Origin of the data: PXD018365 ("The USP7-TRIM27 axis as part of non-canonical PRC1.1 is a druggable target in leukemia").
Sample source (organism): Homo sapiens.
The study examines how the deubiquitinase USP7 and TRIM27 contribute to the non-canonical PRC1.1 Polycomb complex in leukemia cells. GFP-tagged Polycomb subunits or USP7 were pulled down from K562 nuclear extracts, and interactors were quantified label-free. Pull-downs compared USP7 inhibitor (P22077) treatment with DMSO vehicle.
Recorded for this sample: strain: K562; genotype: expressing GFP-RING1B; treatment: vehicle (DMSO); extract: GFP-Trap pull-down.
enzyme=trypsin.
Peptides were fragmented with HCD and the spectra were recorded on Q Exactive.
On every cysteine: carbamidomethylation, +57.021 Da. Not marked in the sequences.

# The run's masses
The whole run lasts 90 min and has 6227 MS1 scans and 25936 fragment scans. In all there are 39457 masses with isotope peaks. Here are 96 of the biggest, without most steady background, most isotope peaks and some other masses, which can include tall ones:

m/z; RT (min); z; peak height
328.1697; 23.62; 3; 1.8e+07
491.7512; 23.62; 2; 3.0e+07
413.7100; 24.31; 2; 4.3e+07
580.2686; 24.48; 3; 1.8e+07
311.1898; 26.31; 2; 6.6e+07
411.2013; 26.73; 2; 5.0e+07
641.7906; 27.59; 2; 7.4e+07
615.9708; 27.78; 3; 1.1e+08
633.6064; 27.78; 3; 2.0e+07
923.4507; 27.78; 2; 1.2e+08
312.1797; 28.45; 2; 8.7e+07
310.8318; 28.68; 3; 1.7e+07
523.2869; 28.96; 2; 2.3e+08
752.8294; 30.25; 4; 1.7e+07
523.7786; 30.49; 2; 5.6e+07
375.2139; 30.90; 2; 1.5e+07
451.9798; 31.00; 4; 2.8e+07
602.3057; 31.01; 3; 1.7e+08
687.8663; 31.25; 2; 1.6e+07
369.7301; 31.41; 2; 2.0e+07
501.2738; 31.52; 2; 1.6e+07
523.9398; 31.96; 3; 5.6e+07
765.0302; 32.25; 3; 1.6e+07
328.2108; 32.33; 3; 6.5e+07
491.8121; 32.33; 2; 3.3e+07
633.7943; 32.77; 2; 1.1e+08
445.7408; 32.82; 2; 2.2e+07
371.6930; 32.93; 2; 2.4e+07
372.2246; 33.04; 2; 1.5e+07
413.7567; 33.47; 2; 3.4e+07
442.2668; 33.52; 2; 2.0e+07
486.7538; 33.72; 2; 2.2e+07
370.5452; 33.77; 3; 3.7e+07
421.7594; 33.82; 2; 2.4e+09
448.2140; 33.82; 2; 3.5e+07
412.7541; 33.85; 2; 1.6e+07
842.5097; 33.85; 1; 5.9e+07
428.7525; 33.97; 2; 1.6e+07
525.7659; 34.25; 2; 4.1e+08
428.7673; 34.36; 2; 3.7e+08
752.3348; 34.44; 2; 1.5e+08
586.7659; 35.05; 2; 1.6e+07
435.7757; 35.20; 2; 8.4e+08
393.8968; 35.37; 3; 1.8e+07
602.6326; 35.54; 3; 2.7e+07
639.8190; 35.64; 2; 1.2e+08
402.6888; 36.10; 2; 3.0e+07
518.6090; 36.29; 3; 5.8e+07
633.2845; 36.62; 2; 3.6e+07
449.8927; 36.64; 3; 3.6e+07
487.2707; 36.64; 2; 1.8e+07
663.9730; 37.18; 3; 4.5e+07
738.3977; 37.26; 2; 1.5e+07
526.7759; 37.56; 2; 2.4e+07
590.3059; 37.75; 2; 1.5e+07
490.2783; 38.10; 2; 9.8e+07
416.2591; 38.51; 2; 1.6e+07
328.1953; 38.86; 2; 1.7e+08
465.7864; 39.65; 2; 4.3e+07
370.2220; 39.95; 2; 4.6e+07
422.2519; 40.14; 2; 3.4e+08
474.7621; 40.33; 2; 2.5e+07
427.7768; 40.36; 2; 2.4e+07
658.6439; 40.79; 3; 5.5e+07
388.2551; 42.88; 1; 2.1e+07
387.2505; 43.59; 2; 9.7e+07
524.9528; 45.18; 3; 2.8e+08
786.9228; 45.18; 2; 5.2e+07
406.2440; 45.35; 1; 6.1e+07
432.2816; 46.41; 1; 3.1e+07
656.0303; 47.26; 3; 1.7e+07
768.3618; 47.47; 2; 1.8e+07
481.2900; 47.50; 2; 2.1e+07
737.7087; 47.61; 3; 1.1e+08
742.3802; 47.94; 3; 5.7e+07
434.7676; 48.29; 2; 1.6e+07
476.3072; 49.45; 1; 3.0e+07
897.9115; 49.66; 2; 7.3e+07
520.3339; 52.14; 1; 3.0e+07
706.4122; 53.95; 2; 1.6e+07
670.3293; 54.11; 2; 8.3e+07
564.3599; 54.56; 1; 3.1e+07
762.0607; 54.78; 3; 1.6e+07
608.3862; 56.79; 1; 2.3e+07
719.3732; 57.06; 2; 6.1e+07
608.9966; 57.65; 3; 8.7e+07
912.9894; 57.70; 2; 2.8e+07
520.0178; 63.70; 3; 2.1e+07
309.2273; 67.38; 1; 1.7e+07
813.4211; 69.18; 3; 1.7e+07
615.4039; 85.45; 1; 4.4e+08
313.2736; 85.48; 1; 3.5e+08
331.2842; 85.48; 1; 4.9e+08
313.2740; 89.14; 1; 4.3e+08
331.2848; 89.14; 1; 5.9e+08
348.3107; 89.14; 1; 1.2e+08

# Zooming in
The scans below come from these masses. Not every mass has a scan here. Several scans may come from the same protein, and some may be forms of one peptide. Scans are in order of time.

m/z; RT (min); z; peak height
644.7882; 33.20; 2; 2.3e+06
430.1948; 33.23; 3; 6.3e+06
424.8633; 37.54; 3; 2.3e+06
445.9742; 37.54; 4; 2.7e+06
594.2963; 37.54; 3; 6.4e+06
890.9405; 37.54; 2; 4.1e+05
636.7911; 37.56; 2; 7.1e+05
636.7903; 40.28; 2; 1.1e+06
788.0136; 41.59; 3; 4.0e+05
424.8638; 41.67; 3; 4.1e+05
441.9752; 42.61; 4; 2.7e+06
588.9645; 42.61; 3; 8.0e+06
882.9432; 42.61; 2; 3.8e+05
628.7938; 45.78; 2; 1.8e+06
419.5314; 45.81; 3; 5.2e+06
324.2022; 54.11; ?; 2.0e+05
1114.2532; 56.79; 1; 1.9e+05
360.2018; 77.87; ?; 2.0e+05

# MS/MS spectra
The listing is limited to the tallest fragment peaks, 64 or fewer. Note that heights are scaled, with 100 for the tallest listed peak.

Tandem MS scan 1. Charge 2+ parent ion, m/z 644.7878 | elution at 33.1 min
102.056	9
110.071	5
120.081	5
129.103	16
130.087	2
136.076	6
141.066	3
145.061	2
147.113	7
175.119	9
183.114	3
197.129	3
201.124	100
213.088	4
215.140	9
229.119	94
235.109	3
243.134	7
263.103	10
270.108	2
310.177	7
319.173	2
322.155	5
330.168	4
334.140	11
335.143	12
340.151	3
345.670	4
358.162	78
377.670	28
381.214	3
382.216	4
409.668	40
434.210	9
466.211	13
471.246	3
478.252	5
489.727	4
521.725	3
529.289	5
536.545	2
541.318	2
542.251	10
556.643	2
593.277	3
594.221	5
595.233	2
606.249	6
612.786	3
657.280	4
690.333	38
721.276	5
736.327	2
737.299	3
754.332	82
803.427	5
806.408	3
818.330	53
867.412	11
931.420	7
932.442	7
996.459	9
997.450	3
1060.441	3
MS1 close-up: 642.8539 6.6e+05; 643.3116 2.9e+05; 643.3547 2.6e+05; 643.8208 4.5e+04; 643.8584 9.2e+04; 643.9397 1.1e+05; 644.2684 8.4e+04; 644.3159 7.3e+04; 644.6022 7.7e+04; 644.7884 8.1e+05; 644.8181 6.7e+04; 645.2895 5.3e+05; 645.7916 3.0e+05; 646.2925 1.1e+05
Putative peptide: DLELPDM(ox)HM(ox)R (99%)
From: Polyhomeotic-like protein 2 (PHC2, Q8IXK0)
Fragment assignments:
| m/z | ion |
|---|---|
| 201.124 | a2 |
| 229.119 | b2 |
| 754.332 | y6-CH4SO |
| 358.162 | b3 |
| 818.330 | y6 |
| 409.668 | y6^2+ |
| 377.670 | y6-CH4SO^2+ |
| 466.211 | y7^2+ |
| 867.412 | y7-CH4SO |
| 542.251 | y4-CH4SO |
| 175.119 | y1 |
| 434.210 | y7-CH4SO^2+ |
| 996.459 | y8-CH4SO |
| 215.140 | int. LE-CO |
| 102.056 | immonium E |
| 243.134 | int. LE |
| 931.420 | y7 |
| 606.249 | y4 |
| 322.155 | y2 |
| 721.276 | y5 |
| 110.071 | immonium H |
| 330.168 | a3 |
| 657.280 | y5-CH4SO |
| 213.088 | int. PD |
| 340.151 | b3-H2O |
| 521.725 | y8-H2O^2+ |
| 471.246 | b4 |
| 612.786 | precursor-CH4SO^2+ |

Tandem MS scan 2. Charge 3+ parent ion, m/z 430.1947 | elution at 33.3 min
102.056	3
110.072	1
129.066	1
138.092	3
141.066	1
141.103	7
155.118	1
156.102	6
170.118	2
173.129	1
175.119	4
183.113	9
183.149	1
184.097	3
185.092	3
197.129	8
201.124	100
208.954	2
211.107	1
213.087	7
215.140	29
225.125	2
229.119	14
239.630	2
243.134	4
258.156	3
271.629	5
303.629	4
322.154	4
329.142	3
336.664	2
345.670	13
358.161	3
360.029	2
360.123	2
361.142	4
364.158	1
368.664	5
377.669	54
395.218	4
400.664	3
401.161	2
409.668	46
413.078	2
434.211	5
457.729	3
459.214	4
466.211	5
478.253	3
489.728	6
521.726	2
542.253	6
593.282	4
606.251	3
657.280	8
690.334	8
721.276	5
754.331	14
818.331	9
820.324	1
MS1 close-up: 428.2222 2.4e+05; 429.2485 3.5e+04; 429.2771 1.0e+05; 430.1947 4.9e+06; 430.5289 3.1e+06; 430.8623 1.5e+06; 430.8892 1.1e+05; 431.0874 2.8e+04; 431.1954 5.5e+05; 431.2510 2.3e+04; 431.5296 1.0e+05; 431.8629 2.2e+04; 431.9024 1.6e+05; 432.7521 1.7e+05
The same neutral mass as scan 1, at another charge and at about the same time. Recurring here: that scan's b3, y1, y2, y4, y5, y6, y6^2+ and y7^2+.
Putative peptide: DLELPDM(ox)HM(ox)R (99%)
From: Polyhomeotic-like protein 2 (PHC2, Q8IXK0)
Fragment assignments:
| m/z | ion |
|---|---|
| 201.124 | a2 |
| 377.669 | y6-CH4SO^2+ |
| 409.668 | y6^2+ |
| 215.140 | int. LE-CO |
| 754.331 | y6-CH4SO |
| 229.119 | b2 |
| 818.331 | y6 |
| 657.280 | y5-CH4SO |
| 213.087 | int. PD |
| 542.253 | y4-CH4SO |
| 466.211 | y7^2+ |
| 721.276 | y5 |
| 271.629 | y4-CH4SO^2+ |
| 434.211 | y7-CH4SO^2+ |
| 175.119 | y1 |
| 303.629 | y4^2+ |
| 459.214 | y3 |
| 361.142 | y5^2+ |
| 395.218 | y3-CH4SO |
| 322.154 | y2 |
| 243.134 | int. LE |
| 102.056 | immonium E |
| 606.251 | y4 |
| 185.092 | int. PD-CO |
| 329.142 | y5-CH4SO^2+ |
| 258.156 | y2-CH4SO |
| 400.664 | y6-H2O^2+ |
| 358.161 | b3 |
| 360.123 | int. PDM(ox) |
| 225.125 | int. LE-H2O |
| 521.726 | y8-H2O^2+ |
| 110.072 | immonium H |
| 211.107 | b2-H2O |

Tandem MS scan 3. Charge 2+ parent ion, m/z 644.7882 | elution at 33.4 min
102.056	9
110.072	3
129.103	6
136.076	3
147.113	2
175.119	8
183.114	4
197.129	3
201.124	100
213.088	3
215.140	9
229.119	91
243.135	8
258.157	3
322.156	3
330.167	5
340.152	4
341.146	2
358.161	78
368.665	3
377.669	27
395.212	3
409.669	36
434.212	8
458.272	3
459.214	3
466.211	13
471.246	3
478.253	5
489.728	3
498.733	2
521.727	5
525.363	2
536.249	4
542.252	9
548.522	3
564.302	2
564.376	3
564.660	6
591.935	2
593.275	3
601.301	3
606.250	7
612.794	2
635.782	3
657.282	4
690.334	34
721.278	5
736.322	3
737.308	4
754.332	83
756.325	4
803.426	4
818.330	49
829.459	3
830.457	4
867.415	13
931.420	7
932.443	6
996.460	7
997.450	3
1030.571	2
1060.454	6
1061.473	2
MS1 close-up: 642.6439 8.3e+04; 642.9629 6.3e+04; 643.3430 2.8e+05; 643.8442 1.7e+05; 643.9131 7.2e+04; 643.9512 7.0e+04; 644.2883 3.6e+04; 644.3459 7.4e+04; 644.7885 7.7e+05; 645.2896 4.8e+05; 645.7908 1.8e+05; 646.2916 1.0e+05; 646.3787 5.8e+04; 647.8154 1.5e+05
The same neutral mass as scan 2, at another charge and at about the same time. Recurring here: scan 2's y1, y2, y3, y4, y5, y6, y6^2+ and y7^2+.
Putative peptide: DLELPDM(ox)HM(ox)R (99%)
From: Polyhomeotic-like protein 2 (PHC2, Q8IXK0)
Fragment assignments:
| m/z | ion |
|---|---|
| 201.124 | a2 |
| 229.119 | b2 |
| 754.332 | y6-CH4SO |
| 358.161 | b3 |
| 818.330 | y6 |
| 409.669 | y6^2+ |
| 377.669 | y6-CH4SO^2+ |
| 466.211 | y7^2+ |
| 867.415 | y7-CH4SO |
| 542.252 | y4-CH4SO |
| 215.140 | int. LE-CO |
| 102.056 | immonium E |
| 434.212 | y7-CH4SO^2+ |
| 175.119 | y1 |
| 243.135 | int. LE |
| 996.460 | y8-CH4SO |
| 606.250 | y4 |
| 931.420 | y7 |
| 1060.454 | y8 |
| 521.727 | y8-H2O^2+ |
| 721.278 | y5 |
| 330.167 | a3 |
| 657.282 | y5-CH4SO |
| 340.152 | b3-H2O |
| 459.214 | y3 |
| 635.782 | precursor-H2O^2+ |
| 110.072 | immonium H |
| 471.246 | b4 |
| 322.156 | y2 |
| 213.088 | int. PD |
| 258.157 | y2-CH4SO |

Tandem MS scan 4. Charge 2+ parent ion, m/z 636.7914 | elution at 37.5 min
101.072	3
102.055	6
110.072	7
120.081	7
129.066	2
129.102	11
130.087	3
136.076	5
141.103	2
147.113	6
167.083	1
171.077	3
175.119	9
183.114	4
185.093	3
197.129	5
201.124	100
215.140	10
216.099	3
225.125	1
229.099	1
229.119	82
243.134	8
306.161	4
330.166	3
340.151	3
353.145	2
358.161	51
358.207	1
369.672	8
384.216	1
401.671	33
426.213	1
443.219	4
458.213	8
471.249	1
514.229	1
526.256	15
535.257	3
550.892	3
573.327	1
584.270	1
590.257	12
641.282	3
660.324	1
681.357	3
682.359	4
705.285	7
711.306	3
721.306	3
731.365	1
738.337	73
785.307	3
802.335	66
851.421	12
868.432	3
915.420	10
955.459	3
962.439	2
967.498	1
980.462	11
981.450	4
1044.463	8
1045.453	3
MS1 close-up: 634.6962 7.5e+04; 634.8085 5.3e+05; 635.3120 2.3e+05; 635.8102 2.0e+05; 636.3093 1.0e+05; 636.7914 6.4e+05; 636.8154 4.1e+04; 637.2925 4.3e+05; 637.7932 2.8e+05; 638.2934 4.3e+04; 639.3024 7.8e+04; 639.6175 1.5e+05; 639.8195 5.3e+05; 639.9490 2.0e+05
Against scan 1, this peptide measures about 15.99 Da lighter. The peaks in common include scan 1's b2, b3, b4 and y1. Moved by the same mass, divided by the ion's charge: that scan's y2 to 306.161, y4 to 590.257, y5 to 705.285, y6 to 802.335, y6^2+ to 401.671.
Putative peptide: DLELPDM(ox)HMR (99%)
From: Polyhomeotic-like protein 2 (PHC2, Q8IXK0)
Fragment assignments:
| m/z | ion |
|---|---|
| 201.124 | a2 |
| 229.119 | b2 |
| 738.337 | y6-CH4SO |
| 802.335 | y6 |
| 358.161 | b3 |
| 401.671 | y6^2+ |
| 526.256 | y4-CH4SO |
| 851.421 | y7-CH4SO |
| 590.257 | y4 |
| 980.462 | y8-CH4SO |
| 915.420 | y7 |
| 215.140 | int. LE-CO |
| 175.119 | y1 |
| 458.213 | y7^2+ |
| 1044.463 | y8 |
| 369.672 | y6-CH4SO^2+ |
| 243.134 | int. LE |
| 110.072 | immonium H |
| 705.285 | y5 |
| 102.055 | immonium E |
| 443.219 | y3 |
| 306.161 | y2 |
| 641.282 | y5-CH4SO |
| 330.166 | a3 |
| 340.151 | b3-H2O |
| 785.307 | y6-NH3 |
| 353.145 | y5^2+ |
| 426.213 | y7-CH4SO^2+ |
| 225.125 | int. LE-H2O |
| 471.249 | b4 |

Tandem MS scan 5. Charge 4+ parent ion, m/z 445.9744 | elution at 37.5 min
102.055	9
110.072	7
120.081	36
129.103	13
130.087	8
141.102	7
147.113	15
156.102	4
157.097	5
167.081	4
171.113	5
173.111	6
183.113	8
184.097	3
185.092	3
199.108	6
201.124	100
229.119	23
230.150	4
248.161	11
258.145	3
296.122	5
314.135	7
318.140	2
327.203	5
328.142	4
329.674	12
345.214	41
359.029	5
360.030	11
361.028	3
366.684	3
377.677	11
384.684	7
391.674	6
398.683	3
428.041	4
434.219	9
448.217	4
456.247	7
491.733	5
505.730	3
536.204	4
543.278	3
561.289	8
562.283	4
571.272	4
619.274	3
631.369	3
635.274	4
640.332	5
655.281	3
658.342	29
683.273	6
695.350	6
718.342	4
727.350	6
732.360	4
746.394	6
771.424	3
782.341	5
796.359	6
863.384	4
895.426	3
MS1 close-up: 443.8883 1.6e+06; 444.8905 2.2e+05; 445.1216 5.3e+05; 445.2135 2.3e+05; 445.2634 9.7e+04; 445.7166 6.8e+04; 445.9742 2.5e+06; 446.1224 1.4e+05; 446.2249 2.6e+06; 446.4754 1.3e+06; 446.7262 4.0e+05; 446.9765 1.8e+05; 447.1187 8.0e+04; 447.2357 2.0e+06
Putative peptide: DLVGM(ox)GHHFLPSEPTK (98%)
From: Polyhomeotic-like protein 2 (PHC2, Q8IXK0)
Fragment assignments:
| m/z | ion |
|---|---|
| 201.124 | a2 |
| 345.214 | y3 |
| 120.081 | immonium F |
| 658.342 | y6 |
| 229.119 | b2 |
| 147.113 | y1 |
| 129.103 | y1-H2O |
| 329.674 | y6^2+ |
| 248.161 | y2 |
| 102.055 | immonium E |
| 561.289 | y5 |
| 130.087 | y1-NH3 |
| 110.072 | immonium H |
| 314.135 | int. PSE |
| 456.247 | y4-H2O |
| 173.111 | y3^2+ |
| 695.350 | y13-CH4SO^2+ |
| 727.350 | y13^2+ |
| 199.108 | int. PT |
| 171.113 | int. PT-CO |
| 157.097 | int. VG |
| 640.332 | y6-H2O |
| 327.203 | y3-H2O |
| 296.122 | int. PSE-H2O |
| 167.081 | int. PS-H2O |
| 718.342 | y13-H2O^2+ |
| 230.150 | y2-H2O |
| 863.384 | b8 |
| 771.424 | y7 |
| 543.278 | y5-H2O |
| 185.092 | int. PS |
| 505.730 | b9^2+ |

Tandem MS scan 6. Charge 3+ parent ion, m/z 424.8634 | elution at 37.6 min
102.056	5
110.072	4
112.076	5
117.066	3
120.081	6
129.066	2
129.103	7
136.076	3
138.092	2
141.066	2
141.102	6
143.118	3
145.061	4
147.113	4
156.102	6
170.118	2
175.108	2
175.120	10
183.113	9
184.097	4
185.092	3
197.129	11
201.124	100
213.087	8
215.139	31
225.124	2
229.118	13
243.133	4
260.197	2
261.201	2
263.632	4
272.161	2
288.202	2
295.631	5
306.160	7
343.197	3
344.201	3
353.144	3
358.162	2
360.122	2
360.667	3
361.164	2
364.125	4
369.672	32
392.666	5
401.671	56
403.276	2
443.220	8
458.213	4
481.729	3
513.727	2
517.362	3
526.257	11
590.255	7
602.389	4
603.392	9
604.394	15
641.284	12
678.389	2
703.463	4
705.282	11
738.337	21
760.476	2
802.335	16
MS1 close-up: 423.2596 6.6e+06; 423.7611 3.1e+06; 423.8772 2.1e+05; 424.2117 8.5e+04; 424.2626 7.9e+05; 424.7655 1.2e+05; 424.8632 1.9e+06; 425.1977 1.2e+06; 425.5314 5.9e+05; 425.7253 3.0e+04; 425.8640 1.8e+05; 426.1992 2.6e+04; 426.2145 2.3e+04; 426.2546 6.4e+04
Same neutral mass as scan 4, at another charge and at about the same time. Shared peaks include scan 4's y2, y3, y4, y5, y5^2+, y6, y6^2+ and y7^2+.
Putative peptide: DLELPDM(ox)HMR (99%)
From: Polyhomeotic-like protein 2 (PHC2, Q8IXK0)
Fragment assignments:
| m/z | ion |
|---|---|
| 201.124 | a2 |
| 401.671 | y6^2+ |
| 369.672 | y6-CH4SO^2+ |
| 215.139 | int. LE-CO |
| 738.337 | y6-CH4SO |
| 802.335 | y6 |
| 229.118 | b2 |
| 641.284 | y5-CH4SO |
| 705.282 | y5 |
| 526.257 | y4-CH4SO |
| 175.120 | y1 |
| 213.087 | int. PD |
| 443.220 | y3 |
| 306.160 | y2 |
| 590.255 | y4 |
| 295.631 | y4^2+ |
| 392.666 | y6-H2O^2+ |
| 102.056 | immonium E |
| 243.133 | int. LE |
| 263.632 | y4-CH4SO^2+ |
| 458.213 | y7^2+ |
| 110.072 | immonium H |
| 353.144 | y5^2+ |
| 185.092 | int. PD-CO |
| 358.162 | b3 |
| 513.727 | y8-H2O^2+ |
| 225.124 | int. LE-H2O |
| 360.122 | int. PDM(ox) |

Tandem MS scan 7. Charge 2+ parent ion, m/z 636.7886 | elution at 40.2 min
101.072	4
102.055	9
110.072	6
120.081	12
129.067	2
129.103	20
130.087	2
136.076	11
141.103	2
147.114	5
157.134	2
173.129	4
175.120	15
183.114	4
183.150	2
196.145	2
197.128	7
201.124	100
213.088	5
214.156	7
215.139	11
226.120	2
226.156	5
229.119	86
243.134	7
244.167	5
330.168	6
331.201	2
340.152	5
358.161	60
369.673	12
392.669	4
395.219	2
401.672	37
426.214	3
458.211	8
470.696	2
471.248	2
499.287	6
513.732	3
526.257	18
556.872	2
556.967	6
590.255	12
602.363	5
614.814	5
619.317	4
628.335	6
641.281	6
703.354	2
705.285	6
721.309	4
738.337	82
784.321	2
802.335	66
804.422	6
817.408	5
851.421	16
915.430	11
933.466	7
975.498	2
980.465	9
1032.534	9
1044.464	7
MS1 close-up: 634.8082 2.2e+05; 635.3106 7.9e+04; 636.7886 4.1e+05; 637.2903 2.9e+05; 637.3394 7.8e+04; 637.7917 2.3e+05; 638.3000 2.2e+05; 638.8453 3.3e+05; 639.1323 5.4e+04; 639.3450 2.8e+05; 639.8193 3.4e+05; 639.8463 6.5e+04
Same precursor as scan 4, but 3 min later. A modification may sit on another residue here, which would move the fragments between the two sites. Shared peaks include that scan's y1, y4, y5, y6, y6^2+, y7, y7^2+ and y8.
Putative peptide: DLELPDMHM(ox)R (50%) / DLELPDM(ox)HMR (45%)
From: Polyhomeotic-like protein 2 (PHC2, Q8IXK0)
Fragment assignments (first sequence):
| m/z | ion |
|---|---|
| 201.124 | a2 |
| 229.119 | b2 |
| 738.337 | y6-CH4SO |
| 802.335 | y6 |
| 358.161 | b3 |
| 401.672 | y6^2+ |
| 526.257 | y4-CH4SO |
| 851.421 | y7-CH4SO |
| 175.120 | y1 |
| 369.673 | y6-CH4SO^2+ |
| 590.255 | y4 |
| 215.139 | int. LE-CO |
| 915.430 | y7 |
| 980.465 | y8-CH4SO |
| 102.055 | immonium E |
| 458.211 | y7^2+ |
| 243.134 | int. LE |
| 1044.464 | y8 |
| 705.285 | y5 |
| 110.072 | immonium H |
| 641.281 | y5-CH4SO |
| 330.168 | a3 |
| 340.152 | b3-H2O |
| 213.088 | int. PD |
| 392.669 | y6-H2O^2+ |
| 513.732 | y8-H2O^2+ |
| 426.214 | y7-CH4SO^2+ |
| 471.248 | b4 |
| 784.321 | y6-H2O |
| 395.219 | y3-CH4SO |

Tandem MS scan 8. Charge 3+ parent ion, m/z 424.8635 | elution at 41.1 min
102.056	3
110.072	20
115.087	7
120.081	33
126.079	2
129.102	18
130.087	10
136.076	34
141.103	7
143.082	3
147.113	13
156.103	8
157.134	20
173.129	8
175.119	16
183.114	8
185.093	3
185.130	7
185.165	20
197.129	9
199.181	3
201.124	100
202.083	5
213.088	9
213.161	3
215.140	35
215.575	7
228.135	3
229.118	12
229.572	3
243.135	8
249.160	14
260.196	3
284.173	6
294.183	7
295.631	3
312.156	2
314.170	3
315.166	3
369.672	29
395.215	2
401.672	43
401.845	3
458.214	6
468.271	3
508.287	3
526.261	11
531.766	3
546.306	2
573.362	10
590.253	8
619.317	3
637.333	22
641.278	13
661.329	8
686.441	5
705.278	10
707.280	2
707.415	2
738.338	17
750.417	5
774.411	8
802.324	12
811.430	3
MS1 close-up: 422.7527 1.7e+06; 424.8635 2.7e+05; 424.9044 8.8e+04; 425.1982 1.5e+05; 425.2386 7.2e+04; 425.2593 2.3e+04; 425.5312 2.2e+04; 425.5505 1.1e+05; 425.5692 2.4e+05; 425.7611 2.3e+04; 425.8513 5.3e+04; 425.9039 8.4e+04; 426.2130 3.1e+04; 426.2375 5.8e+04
The same precursor as scan 6, but 3 min later. Shared peaks include scan 6's b2, y1, y4, y4^2+, y5, y6, y6^2+ and y7^2+.
Putative peptide: DLELPDM(ox)HMR (50%) / DLELPDMHM(ox)R (45%)
From: Polyhomeotic-like protein 2 (PHC2, Q8IXK0)
Fragment assignments (first sequence):
| m/z | ion |
|---|---|
| 201.124 | a2 |
| 401.672 | y6^2+ |
| 369.672 | y6-CH4SO^2+ |
| 110.072 | immonium H |
| 738.338 | y6-CH4SO |
| 175.119 | y1 |
| 641.278 | y5-CH4SO |
| 802.324 | y6 |
| 229.118 | b2 |
| 705.278 | y5 |
| 590.253 | y4 |
| 458.214 | y7^2+ |
| 102.056 | immonium E |
| 295.631 | y4^2+ |

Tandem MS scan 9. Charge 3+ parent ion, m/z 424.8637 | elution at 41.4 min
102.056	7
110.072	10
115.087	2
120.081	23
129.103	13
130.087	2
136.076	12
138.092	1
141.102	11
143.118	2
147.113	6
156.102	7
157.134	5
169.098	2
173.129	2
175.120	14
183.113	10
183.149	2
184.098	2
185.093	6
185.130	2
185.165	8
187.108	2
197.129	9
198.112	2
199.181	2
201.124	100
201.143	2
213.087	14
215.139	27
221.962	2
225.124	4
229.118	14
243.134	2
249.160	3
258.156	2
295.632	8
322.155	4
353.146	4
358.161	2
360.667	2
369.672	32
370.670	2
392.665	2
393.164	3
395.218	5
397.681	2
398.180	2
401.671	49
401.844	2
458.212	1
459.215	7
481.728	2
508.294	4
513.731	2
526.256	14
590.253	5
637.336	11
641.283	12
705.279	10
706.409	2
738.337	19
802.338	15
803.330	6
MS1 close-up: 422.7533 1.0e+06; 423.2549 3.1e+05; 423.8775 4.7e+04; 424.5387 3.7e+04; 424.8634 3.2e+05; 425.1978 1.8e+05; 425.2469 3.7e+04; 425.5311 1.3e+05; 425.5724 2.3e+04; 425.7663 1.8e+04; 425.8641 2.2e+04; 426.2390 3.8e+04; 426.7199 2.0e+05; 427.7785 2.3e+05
The same precursor as scan 6, but 4 min later. A modification may sit on another residue here, which would move the fragments between the two sites. Recurring here: that scan's y1, y4, y4^2+, y5, y5^2+, y6, y6^2+ and y7^2+.
Putative peptide: DLELPDMHM(ox)R (99%)
From: Polyhomeotic-like protein 2 (PHC2, Q8IXK0)
Fragment assignments:
| m/z | ion |
|---|---|
| 201.124 | a2 |
| 401.671 | y6^2+ |
| 369.672 | y6-CH4SO^2+ |
| 215.139 | int. LE-CO |
| 738.337 | y6-CH4SO |
| 802.338 | y6 |
| 175.120 | y1 |
| 213.087 | int. PD |
| 526.256 | y4-CH4SO |
| 229.118 | b2 |
| 641.283 | y5-CH4SO |
| 110.072 | immonium H |
| 705.279 | y5 |
| 295.632 | y4^2+ |
| 459.215 | y3 |
| 102.056 | immonium E |
| 185.093 | int. PD-CO |
| 395.218 | y3-CH4SO |
| 590.253 | y4 |
| 322.155 | y2 |
| 353.146 | y5^2+ |
| 225.124 | int. LE-H2O |
| 393.164 | y6-NH3^2+ |
| 243.134 | int. LE |
| 358.161 | b3 |
| 392.665 | y6-H2O^2+ |
| 513.731 | y8-H2O^2+ |
| 258.156 | y2-CH4SO |
| 458.212 | y7^2+ |

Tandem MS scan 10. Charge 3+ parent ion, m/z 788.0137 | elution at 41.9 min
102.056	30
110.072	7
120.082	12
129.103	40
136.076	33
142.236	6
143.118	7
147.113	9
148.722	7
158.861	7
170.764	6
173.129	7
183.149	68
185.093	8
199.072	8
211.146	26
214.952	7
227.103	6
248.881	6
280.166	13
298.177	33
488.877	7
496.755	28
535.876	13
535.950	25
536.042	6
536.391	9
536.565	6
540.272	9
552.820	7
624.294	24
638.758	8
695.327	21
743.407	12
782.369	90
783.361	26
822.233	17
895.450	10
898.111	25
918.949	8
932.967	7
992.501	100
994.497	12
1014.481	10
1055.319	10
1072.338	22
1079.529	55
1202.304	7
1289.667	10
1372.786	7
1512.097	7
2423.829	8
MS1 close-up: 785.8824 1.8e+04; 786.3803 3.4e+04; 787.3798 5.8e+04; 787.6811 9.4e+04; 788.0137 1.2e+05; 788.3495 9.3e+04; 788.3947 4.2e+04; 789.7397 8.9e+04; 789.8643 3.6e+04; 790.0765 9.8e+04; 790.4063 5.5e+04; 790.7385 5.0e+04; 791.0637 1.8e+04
Putative peptide: CSDNSSYEEPLSPISASSSTSR via the M+1 peak (90%)
From: Polyhomeotic-like protein 2 (PHC2, Q8IXK0)
Fragment assignments:
| m/z | ion |
|---|---|
| 992.501 | y10 |
| 782.369 | y8 |
| 183.149 | int. PL-CO |
| 1079.529 | y11 |
| 136.076 | immonium Y |
| 298.177 | int. PLS |
| 102.056 | immonium E |
| 496.755 | y10^2+ |
| 211.146 | int. PL |
| 624.294 | y6 |
| 1072.338 | b9 |
| 695.327 | y7 |
| 280.166 | int. PLS-H2O |
| 1289.667 | y13 |
| 895.450 | y9 |
| 1055.319 | b9-NH3 |
| 540.272 | y11^2+ |
| 185.093 | int. SP |
| 227.103 | int. EP |

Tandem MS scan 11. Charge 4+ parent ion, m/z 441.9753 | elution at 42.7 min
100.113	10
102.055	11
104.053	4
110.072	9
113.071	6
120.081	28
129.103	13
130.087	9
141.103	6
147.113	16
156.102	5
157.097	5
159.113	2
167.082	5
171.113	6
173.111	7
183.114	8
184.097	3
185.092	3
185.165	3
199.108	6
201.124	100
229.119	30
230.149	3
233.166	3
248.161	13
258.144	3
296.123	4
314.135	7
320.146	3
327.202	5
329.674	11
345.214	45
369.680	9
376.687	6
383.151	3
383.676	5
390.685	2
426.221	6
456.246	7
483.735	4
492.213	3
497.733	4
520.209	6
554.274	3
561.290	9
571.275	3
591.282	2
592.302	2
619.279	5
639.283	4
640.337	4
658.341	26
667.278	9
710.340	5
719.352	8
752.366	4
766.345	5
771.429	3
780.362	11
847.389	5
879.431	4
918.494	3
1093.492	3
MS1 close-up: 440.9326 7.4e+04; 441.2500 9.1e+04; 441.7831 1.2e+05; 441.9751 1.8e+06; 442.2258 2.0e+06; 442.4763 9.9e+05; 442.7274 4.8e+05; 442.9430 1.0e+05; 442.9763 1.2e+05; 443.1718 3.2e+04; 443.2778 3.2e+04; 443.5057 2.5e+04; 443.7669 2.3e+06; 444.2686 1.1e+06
Relative to scan 5, the neutral mass is about 16.00 Da lighter. The peaks in common include that scan's y1, y2, y3, y3^2+, y5, y6, y6^2+ and y7. Moved by the same mass, divided by the ion's charge: that scan's b8 to 847.389, b9^2+ to 497.733, y13^2+ to 719.352.
Putative peptide: DLVGMGHHFLPSEPTK (99%)
From: Polyhomeotic-like protein 2 (PHC2, Q8IXK0)
Fragment assignments:
| m/z | ion |
|---|---|
| 201.124 | a2 |
| 345.214 | y3 |
| 229.119 | b2 |
| 120.081 | immonium F |
| 658.341 | y6 |
| 147.113 | y1 |
| 248.161 | y2 |
| 129.103 | y1-H2O |
| 329.674 | y6^2+ |
| 102.055 | immonium E |
| 110.072 | immonium H |
| 130.087 | y1-NH3 |
| 561.290 | y5 |
| 719.352 | y13^2+ |
| 314.135 | int. PSE |
| 173.111 | y3^2+ |
| 456.246 | y4-H2O |
| 199.108 | int. PT |
| 171.113 | int. PT-CO |
| 157.097 | int. VG |
| 847.389 | b8 |
| 327.202 | y3-H2O |
| 167.082 | int. PS-H2O |
| 296.123 | int. PSE-H2O |
| 640.337 | y6-H2O |
| 497.733 | b9^2+ |
| 104.053 | immonium M |
| 230.149 | y2-H2O |
| 185.092 | int. PS |
| 771.429 | y7 |
| 554.274 | b10^2+ |
| 918.494 | y8 |
| 383.151 | int. GMGH |

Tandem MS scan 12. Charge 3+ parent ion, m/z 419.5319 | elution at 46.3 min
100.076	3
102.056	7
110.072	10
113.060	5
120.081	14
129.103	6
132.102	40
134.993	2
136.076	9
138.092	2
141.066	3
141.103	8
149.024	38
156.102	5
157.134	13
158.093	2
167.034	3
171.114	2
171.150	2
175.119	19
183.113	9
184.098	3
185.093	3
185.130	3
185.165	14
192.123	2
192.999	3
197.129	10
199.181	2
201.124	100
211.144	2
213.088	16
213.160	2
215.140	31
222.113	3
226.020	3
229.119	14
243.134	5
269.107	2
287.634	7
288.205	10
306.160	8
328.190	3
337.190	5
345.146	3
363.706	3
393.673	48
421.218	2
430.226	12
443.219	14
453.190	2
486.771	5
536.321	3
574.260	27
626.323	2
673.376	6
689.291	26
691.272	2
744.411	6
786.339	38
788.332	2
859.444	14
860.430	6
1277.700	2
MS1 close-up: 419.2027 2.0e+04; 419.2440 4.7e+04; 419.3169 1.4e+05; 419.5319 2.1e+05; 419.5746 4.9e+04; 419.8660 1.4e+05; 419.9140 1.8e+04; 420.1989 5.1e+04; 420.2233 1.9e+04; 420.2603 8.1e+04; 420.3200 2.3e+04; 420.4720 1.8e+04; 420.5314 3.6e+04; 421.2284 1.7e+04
Compared with scan 4, the neutral mass is about 15.99 Da lighter. The peaks in common include scan 4's b2, y1, y2 and y3. Shifted by that mass, divided by the ion's charge: scan 4's y4 to 574.260, y5 to 689.291, y5^2+ to 345.146, y6 to 786.339, y6^2+ to 393.673.
Putative peptide: DLELPDMHMR (99%)
From: Polyhomeotic-like protein 2 (PHC2, Q8IXK0)
Fragment assignments:
| m/z | ion |
|---|---|
| 201.124 | a2 |
| 393.673 | y6^2+ |
| 786.339 | y6 |
| 215.140 | int. LE-CO |
| 574.260 | y4 |
| 689.291 | y5 |
| 175.119 | y1 |
| 213.088 | int. PD |
| 229.119 | b2 |
| 443.219 | y3 |
| 110.072 | immonium H |
| 306.160 | y2 |
| 287.634 | y4^2+ |
| 102.056 | immonium E |
| 243.134 | int. LE |
| 185.093 | int. PD-CO |
| 345.146 | y5^2+ |
| 222.113 | y3^2+ |
| 211.144 | int. LP |
| 269.107 | int. MH |
| 158.093 | y1-NH3 |

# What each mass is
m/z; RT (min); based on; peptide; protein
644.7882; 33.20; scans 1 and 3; DLELPDM(ox)HM(ox)R; PHC2
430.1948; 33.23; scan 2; DLELPDM(ox)HM(ox)R; PHC2
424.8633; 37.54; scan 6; DLELPDM(ox)HMR; PHC2
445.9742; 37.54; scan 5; DLVGM(ox)GHHFLPSEPTK; PHC2
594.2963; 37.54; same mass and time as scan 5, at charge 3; DLVGM(ox)GHHFLPSEPTK; PHC2
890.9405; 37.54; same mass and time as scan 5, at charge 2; DLVGM(ox)GHHFLPSEPTK; PHC2
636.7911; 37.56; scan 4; DLELPDM(ox)HMR; PHC2
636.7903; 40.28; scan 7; DLELPDMHM(ox)R (site uncertain); PHC2
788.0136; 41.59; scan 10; CSDNSSYEEPLSPISASSSTSR via the M+1 peak; PHC2
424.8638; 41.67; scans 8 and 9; DLELPDMHM(ox)R; PHC2
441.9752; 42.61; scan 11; DLVGMGHHFLPSEPTK; PHC2
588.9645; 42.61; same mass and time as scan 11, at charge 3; DLVGMGHHFLPSEPTK; PHC2
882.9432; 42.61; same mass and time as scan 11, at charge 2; DLVGMGHHFLPSEPTK; PHC2
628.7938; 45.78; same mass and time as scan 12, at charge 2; DLELPDMHMR; PHC2
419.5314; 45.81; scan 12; DLELPDMHMR; PHC2
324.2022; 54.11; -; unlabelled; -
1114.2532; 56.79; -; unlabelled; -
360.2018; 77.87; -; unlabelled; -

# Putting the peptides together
- Scans 1, 2, 3, 4, 5, 6, 7, 8, 9, 10, 11 and 12: 3 peptides of Polyhomeotic-like protein 2 (PHC2, Q8IXK0). These scans cover residues 740-761 and 768-793 of its 858 residues.